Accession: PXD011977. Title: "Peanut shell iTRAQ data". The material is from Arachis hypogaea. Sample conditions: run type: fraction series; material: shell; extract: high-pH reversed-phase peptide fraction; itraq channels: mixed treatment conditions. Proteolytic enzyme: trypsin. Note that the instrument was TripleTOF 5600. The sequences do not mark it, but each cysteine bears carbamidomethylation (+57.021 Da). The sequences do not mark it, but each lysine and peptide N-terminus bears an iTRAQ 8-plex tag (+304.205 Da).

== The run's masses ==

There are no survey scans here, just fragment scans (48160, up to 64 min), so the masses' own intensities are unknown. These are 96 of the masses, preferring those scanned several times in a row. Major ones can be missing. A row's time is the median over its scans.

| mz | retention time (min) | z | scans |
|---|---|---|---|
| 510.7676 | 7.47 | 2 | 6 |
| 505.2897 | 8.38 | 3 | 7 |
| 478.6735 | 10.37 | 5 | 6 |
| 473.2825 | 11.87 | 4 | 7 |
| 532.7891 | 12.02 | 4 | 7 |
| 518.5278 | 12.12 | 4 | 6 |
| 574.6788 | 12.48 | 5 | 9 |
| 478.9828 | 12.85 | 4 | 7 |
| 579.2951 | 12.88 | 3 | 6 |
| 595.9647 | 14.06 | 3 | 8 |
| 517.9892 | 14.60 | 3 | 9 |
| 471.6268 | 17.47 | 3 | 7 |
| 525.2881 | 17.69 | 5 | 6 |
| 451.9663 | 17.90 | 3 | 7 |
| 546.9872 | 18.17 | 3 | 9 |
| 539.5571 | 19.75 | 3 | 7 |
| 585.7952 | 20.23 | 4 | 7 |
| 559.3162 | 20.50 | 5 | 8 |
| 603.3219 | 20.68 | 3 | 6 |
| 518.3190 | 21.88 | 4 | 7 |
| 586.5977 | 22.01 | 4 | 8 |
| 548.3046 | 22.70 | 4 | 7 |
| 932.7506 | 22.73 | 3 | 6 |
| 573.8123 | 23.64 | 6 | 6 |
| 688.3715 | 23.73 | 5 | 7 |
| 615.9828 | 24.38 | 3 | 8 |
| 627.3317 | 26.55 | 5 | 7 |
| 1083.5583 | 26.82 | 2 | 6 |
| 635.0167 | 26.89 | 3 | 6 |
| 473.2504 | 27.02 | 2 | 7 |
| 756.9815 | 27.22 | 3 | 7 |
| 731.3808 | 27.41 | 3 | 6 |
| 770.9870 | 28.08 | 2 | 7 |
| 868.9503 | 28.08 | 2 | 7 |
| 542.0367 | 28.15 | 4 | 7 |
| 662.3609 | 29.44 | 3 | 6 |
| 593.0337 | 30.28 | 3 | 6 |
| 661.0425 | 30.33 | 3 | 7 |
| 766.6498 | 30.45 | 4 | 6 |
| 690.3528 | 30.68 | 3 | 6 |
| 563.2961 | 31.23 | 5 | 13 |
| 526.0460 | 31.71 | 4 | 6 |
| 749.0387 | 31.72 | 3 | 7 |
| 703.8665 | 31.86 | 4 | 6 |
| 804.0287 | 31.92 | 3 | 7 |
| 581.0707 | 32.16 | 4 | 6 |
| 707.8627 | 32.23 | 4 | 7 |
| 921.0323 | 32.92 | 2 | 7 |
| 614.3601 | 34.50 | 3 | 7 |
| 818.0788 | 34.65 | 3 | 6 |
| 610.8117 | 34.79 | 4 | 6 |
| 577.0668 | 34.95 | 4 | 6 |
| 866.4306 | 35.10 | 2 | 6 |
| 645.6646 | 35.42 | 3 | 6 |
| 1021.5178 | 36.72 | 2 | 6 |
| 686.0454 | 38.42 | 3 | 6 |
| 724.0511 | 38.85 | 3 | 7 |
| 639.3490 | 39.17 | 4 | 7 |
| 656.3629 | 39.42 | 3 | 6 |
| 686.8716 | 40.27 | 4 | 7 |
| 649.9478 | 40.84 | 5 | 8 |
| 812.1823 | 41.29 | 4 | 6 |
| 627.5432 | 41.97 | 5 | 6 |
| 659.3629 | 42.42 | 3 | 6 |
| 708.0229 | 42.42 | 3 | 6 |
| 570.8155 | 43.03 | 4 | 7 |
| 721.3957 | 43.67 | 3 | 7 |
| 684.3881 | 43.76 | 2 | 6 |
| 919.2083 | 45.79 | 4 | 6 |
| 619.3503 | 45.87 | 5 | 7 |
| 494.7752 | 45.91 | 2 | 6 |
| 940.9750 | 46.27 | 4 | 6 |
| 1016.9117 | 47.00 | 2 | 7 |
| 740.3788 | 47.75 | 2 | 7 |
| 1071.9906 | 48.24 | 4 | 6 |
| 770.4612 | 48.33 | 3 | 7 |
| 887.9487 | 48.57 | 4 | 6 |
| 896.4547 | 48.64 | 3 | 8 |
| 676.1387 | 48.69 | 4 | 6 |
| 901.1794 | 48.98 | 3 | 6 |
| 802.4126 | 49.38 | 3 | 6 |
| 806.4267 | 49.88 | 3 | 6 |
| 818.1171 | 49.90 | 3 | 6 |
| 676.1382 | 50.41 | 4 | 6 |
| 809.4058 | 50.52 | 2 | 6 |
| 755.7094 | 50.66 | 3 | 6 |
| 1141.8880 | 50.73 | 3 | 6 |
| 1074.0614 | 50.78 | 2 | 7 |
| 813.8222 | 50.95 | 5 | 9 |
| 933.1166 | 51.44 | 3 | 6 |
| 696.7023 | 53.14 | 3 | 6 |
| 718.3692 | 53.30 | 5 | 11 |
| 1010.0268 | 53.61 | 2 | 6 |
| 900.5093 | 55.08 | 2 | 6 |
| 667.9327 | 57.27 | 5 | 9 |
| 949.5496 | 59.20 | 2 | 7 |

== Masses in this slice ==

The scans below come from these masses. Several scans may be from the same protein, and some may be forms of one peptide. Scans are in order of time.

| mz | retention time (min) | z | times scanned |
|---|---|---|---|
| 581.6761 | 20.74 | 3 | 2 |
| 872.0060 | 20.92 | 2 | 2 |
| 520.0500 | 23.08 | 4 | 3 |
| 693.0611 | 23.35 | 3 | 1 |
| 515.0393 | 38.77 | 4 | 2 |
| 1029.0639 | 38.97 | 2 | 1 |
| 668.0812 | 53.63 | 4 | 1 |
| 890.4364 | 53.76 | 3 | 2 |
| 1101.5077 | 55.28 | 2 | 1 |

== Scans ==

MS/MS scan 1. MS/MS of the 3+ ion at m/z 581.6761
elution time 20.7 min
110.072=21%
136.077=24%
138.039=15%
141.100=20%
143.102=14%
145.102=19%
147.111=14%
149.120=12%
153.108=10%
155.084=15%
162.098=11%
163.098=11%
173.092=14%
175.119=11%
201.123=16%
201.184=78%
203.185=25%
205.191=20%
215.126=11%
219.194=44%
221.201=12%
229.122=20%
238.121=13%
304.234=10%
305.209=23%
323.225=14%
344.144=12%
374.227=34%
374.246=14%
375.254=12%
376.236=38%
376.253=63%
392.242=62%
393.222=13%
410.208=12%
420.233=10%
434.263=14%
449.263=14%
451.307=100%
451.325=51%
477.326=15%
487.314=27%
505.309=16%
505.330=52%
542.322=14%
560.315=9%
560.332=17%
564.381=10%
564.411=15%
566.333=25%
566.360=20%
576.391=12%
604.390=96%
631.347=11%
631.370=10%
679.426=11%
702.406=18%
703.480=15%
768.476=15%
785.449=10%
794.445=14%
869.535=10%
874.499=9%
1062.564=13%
Peptide call: APSAATATGFLK, probability 99%
Interpreted peaks:
- 451.325: y1
- 564.411: y2
- 869.535: y5
- 376.253: b1
- 560.332: b3
- 631.370: b4
- 702.406: b5
- 874.499: b7
- 376.236: y4-NH3++
- 542.322: b3-H2O
- 785.449: b6-H2O

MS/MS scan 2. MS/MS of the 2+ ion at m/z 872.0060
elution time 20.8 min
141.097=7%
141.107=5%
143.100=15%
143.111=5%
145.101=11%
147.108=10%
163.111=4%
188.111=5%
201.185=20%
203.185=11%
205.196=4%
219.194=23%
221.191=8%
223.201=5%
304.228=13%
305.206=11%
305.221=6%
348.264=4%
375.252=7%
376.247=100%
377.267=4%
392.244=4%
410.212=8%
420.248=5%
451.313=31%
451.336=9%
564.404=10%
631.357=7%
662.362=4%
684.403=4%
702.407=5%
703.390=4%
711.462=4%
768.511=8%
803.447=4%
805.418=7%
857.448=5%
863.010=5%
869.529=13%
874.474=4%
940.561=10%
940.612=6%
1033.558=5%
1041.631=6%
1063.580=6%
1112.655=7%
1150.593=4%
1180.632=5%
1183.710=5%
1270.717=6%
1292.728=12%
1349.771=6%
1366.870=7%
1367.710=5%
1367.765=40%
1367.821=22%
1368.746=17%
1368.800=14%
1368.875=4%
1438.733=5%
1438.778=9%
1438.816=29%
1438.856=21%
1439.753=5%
The same neutral mass as scan 1, at another charge and at about the same time. Recurring here: that scan's b1, b4, b5, y1, y2 and y5.
Peptide call: APSAATATGFLK, probability 99%
Interpreted peaks:
- 451.313: y1
- 564.404: y2
- 711.462: y3
- 869.529: y5
- 940.561: y6
- 1041.631: y7
- 1112.655: y8
- 1183.710: y9
- 1270.717: y10
- 1367.765: y11
- 684.403: y11++
- 376.247: b1
- 631.357: b4
- 702.407: b5
- 803.447: b6
- 874.474: b7
- 1292.728: b11
- 1349.771: y11-H2O
- 863.010: precursor-H2O++

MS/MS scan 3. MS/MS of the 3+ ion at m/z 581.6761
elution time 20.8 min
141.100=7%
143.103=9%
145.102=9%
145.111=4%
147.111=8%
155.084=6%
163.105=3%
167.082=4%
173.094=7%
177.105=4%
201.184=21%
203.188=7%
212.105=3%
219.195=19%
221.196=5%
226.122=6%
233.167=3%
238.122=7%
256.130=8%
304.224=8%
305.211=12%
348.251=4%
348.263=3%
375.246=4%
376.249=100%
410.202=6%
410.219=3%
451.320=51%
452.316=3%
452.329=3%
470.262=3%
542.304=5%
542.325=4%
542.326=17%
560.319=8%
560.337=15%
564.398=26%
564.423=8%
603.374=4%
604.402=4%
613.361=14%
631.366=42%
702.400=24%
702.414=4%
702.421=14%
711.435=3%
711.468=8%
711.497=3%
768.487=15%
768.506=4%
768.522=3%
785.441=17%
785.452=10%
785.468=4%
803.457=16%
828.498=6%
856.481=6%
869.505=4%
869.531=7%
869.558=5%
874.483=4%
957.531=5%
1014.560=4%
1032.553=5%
The same precursor as scan 1 and at about the same time. Recurring here: scan 1's b1, b3, b4, b5, b7, y1, y2 and y5.
Peptide call: APSAATATGFLK, probability 99%
Interpreted peaks:
- 451.320: y1
- 564.398: y2
- 711.468: y3
- 768.487: y4
- 869.531: y5
- 376.249: b1
- 560.337: b3
- 631.366: b4
- 702.414: b5
- 803.457: b6
- 874.483: b7
- 1032.553: b9
- 542.325: b3-H2O
- 613.361: b4-H2O
- 785.441: b6-H2O
- 856.481: b7-H2O
- 957.531: b8-H2O
- 1014.560: b9-H2O
- 348.251: a1
- 603.374: a4
- 256.130: internal PSA
- 305.211: tag ion

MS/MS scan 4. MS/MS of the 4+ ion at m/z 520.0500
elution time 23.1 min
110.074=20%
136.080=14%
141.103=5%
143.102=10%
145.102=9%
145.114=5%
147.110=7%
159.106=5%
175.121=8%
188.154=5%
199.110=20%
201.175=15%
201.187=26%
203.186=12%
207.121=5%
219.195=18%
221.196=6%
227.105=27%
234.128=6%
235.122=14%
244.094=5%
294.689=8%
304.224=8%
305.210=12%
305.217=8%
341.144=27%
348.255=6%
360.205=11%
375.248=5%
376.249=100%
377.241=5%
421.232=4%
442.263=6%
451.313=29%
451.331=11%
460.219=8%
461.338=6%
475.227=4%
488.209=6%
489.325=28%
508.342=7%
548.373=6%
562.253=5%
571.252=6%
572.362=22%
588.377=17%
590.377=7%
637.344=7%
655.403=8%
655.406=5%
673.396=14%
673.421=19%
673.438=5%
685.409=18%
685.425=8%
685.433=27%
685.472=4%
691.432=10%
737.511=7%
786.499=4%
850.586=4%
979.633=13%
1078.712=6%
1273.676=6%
Peptide call: AITTIPENFTPHK, probability 99%
Interpreted peaks:
- 451.313: y1
- 588.377: y2
- 294.689: y2++
- 685.433: y3
- 1273.676: y8
- 637.344: y8++
- 376.249: b1
- 489.325: b2
- 590.377: b3
- 691.432: b4
- 572.362: b3-H2O
- 673.421: b4-H2O
- 786.499: b5-H2O
- 348.255: a1
- 461.338: a2
- 341.144: internal PEN
- 460.219: internal NFTP
- 488.209: internal PENF
- 110.074: Imm-H
- 305.210: tag ion

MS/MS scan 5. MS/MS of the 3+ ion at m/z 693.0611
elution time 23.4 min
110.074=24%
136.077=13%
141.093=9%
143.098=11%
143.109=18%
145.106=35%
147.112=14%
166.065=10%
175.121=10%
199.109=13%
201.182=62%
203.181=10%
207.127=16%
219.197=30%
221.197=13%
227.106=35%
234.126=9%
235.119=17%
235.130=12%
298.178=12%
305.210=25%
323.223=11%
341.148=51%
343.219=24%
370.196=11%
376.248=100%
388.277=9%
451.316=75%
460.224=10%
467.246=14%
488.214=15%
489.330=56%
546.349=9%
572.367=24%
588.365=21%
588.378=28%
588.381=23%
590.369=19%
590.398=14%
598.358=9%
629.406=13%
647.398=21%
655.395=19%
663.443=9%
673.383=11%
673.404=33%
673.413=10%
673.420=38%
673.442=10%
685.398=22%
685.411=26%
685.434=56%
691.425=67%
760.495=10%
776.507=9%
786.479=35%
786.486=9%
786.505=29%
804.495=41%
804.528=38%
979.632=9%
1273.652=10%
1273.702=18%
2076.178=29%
The same neutral mass as scan 4, at another charge and at about the same time. Shared peaks include that scan's b1, b2, b4, y1, y2, y3 and y8.
Peptide call: AITTIPENFTPHK, probability 99%
Interpreted peaks:
- 451.316: y1
- 588.378: y2
- 685.434: y3
- 343.219: y3++
- 786.479: y4
- 1273.702: y8
- 376.248: b1
- 489.330: b2
- 691.425: b4
- 804.528: b5
- 572.367: b3-H2O
- 673.420: b4-H2O
- 786.505: b5-H2O
- 199.109: internal TP
- 235.119: internal PH
- 341.148: internal PEN
- 488.214: internal PENF
- 110.074: Imm-H

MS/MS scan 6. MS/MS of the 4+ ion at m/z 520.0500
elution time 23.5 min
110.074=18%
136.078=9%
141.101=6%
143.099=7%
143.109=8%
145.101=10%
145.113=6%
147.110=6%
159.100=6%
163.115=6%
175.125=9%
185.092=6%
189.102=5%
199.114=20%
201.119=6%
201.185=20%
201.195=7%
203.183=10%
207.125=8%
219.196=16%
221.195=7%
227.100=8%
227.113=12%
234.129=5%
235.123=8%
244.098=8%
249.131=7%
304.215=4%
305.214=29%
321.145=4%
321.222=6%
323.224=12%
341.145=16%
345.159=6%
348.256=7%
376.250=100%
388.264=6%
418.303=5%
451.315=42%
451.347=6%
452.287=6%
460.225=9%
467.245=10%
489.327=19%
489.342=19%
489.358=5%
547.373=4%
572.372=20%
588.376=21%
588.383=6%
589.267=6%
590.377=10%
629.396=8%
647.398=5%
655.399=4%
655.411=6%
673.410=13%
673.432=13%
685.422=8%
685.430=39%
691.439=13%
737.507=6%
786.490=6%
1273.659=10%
Same precursor as scan 4 and at about the same time. Recurring here: that scan's b1, b2, b3, b4, y1, y2, y3 and y8.
Peptide call: AITTIPENFTPHK, probability 99%
Interpreted peaks:
- 451.315: y1
- 588.376: y2
- 685.430: y3
- 786.490: y4
- 1273.659: y8
- 376.250: b1
- 489.327: b2
- 590.377: b3
- 691.439: b4
- 572.372: b3-H2O
- 673.410: b4-H2O
- 348.256: a1
- 227.100: internal PE
- 341.145: internal PEN
- 110.074: Imm-H
- 305.214: tag ion

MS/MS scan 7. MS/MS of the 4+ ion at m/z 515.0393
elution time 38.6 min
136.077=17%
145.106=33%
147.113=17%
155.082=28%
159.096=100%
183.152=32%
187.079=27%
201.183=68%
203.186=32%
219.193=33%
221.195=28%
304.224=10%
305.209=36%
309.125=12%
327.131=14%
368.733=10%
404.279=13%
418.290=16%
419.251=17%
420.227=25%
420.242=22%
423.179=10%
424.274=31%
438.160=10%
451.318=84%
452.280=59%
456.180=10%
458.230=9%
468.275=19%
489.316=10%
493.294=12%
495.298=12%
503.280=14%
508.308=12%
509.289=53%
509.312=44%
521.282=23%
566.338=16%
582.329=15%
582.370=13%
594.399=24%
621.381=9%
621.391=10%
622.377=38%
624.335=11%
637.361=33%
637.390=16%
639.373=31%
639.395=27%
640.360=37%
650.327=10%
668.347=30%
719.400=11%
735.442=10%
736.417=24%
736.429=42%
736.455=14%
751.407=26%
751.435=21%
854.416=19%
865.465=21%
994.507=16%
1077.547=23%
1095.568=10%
Peptide call: FGLEGGETLIPGMK, probability 99%
Interpreted peaks:
- 451.318: y1
- 582.370: y2
- 639.373: y3
- 736.429: y4
- 452.280: b1
- 509.312: b2
- 622.377: b3
- 751.435: b4
- 865.465: b6
- 994.507: b7
- 1095.568: b8
- 719.400: y4-NH3
- 1077.547: b8-H2O
- 594.399: a3

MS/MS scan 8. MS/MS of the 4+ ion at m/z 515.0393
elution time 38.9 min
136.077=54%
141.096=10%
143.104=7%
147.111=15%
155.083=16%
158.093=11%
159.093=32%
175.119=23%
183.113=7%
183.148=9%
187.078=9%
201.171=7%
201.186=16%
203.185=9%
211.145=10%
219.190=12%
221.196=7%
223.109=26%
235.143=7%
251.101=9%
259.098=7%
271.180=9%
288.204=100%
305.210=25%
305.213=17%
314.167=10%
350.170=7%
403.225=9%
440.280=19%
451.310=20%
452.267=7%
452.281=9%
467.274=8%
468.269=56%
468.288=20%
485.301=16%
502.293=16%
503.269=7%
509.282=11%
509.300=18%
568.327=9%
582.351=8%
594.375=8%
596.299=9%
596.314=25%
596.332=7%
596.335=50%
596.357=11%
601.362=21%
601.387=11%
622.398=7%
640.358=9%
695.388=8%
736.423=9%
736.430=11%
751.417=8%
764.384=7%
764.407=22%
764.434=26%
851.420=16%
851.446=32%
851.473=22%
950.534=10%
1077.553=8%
Same precursor as scan 7 and at about the same time. The peaks in common include that scan's b1, b2, b4, y1 and y4.
Peptide call: FGLEGGETLIPGMK, probability 90%
Interpreted peaks:
- 451.310: y1
- 582.351: y2
- 736.430: y4
- 452.281: b1
- 509.300: b2
- 622.398: b3
- 751.417: b4
- 1077.553: b8-H2O
- 305.210: tag ion

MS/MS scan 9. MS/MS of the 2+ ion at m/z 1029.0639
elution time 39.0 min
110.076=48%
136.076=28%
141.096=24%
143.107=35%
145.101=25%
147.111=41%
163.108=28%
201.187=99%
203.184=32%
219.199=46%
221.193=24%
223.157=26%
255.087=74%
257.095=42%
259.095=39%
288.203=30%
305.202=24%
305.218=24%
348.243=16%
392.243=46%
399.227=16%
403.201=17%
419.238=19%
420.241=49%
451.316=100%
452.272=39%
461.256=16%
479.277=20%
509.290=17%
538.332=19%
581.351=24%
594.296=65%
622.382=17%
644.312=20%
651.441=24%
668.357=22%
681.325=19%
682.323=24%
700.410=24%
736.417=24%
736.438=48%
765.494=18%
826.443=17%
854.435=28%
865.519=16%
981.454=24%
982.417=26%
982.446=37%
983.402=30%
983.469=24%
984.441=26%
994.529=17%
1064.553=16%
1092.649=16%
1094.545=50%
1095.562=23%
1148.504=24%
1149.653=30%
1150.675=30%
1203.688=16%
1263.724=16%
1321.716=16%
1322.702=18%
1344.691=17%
The same neutral mass as scan 7, in a different charge state and at about the same time. Recurring here: scan 7's b1, b3, b7, b8, y1 and y4.
Peptide call: FGLEGGETLIPGMK, probability 90%
Interpreted peaks:
- 451.316: y1
- 736.438: y4
- 452.272: b1
- 622.382: b3
- 994.529: b7
- 1095.562: b8
- 1321.716: b10

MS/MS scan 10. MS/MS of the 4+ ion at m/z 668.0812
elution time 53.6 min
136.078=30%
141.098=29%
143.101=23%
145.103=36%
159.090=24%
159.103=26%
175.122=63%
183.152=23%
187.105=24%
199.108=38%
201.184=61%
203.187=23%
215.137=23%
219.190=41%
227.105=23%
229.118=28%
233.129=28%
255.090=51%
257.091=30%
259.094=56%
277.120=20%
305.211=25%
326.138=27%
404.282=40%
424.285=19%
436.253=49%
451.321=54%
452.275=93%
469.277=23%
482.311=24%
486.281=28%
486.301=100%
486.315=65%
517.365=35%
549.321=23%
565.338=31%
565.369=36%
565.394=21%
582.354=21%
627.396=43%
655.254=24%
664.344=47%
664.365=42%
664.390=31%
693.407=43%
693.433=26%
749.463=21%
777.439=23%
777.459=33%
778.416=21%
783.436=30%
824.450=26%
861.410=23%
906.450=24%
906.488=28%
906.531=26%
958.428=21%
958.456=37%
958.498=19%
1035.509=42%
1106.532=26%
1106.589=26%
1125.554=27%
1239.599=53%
Peptide call: FLQMADDNPYVIPEMDPTLR, probability 99%
Interpreted peaks:
- 175.122: y1
- 486.301: y4
- 861.410: y7
- 958.456: y8
- 452.275: b1
- 565.369: b2
- 693.433: b3
- 824.450: b4
- 1125.554: b7
- 1239.599: b8
- 469.277: y4-NH3
- 424.285: a1
- 136.078: Imm-Y
- 305.211: tag ion

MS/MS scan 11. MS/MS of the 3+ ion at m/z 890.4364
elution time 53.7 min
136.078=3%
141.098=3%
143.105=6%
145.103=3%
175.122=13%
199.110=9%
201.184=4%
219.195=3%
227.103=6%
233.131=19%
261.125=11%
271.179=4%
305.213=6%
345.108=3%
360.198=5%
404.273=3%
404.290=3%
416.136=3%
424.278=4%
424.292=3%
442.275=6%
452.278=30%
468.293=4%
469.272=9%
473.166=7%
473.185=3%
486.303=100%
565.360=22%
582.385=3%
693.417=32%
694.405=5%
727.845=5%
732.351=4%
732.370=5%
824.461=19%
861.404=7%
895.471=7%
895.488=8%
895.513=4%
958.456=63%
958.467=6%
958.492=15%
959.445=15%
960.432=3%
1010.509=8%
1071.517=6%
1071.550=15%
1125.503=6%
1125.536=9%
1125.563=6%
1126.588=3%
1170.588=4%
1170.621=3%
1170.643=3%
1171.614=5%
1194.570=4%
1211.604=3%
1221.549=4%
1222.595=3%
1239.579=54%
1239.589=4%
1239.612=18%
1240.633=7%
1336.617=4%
Same neutral mass as scan 10, in a different charge state and at about the same time. The peaks in common include that scan's b3, b4, b7, b8, y1, y4, y7 and y8.
Peptide call: FLQMADDNPYVIPEMDPTLR, probability 99%
Interpreted peaks:
- 175.122: y1
- 486.303: y4
- 732.370: y6
- 861.404: y7
- 958.467: y8
- 1071.550: y9
- 1170.621: y10
- 452.278: b1
- 565.360: b2
- 693.417: b3
- 824.461: b4
- 895.513: b5
- 1010.509: b6
- 1125.563: b7
- 1239.589: b8
- 271.179: y2-NH3
- 468.293: y4-H2O
- 469.272: y4-NH3
- 1222.595: b8-NH3
- 424.292: a1
- 1211.604: a8
- 227.103: internal PE
- 261.125: internal PY
- 473.166: internal PEMD
- 136.078: Imm-Y
- 305.213: tag ion

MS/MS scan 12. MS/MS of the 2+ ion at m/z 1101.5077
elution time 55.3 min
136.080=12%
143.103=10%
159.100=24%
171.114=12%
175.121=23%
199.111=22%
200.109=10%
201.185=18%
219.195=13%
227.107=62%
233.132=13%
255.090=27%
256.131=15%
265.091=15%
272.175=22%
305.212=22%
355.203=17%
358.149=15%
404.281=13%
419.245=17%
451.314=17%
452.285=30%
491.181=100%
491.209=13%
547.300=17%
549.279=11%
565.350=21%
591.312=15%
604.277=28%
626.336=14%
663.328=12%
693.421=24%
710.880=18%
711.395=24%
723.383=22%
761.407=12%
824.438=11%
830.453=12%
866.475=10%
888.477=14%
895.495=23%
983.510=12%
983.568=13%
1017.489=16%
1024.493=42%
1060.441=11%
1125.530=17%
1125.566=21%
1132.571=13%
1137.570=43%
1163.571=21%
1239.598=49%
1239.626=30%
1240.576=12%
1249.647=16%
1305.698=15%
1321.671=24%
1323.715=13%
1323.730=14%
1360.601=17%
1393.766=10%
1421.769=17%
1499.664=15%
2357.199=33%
Against scan 11, this peptide measures about 467.29 Da lighter. Shared peaks include scan 11's b1, b3, b5, b7 and b8. Moved by the same mass: scan 11's y8 to 491.181 (y4 here).
Peptide call: FLQMADDNPYVIPEMD, probability 75%
Interpreted peaks:
- 491.181: y4
- 452.285: b1
- 693.421: b3
- 895.495: b5
- 1125.566: b7
- 1239.598: b8
- 305.212: tag ion

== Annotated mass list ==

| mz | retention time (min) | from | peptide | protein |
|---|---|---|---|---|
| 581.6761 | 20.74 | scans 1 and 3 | APSAATATGFLK | 2-oxoglutarate dehydrogenase, mitochondrial (A0A445DAA8) |
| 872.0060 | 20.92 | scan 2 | APSAATATGFLK | 2-oxoglutarate dehydrogenase, mitochondrial (A0A445DAA8) |
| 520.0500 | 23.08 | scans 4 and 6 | AITTIPENFTPHK | 2-oxoglutarate dehydrogenase, mitochondrial (A0A445DAA8) |
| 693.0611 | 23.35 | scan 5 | AITTIPENFTPHK | 2-oxoglutarate dehydrogenase, mitochondrial (A0A445DAA8) |
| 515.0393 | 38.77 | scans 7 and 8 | FGLEGGETLIPGMK | 2-oxoglutarate dehydrogenase, mitochondrial (A0A445DAA8) |
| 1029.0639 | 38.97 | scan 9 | FGLEGGETLIPGMK | 2-oxoglutarate dehydrogenase, mitochondrial (A0A445DAA8) |
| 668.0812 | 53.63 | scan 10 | FLQMADDNPYVIPEMDPTLR | 2-oxoglutarate dehydrogenase, mitochondrial (A0A445DAA8) |
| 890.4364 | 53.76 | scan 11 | FLQMADDNPYVIPEMDPTLR | 2-oxoglutarate dehydrogenase, mitochondrial (A0A445DAA8) |
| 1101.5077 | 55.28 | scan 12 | FLQMADDNPYVIPEMD (uncertain) | 2-oxoglutarate dehydrogenase, mitochondrial (A0A445DAA8), if the peptide is right |

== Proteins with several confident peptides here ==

- Scans 1, 2, 3, 4, 5, 6, 7, 8, 9, 10 and 11: 4 peptides of 2-oxoglutarate dehydrogenase, mitochondrial (Ahy_A04g017206, A0A445DAA8). These scans cover residues 272-285, 614-626, 793-812 and 996-1007 of its 1030 residues. Scan 12 may belong here too.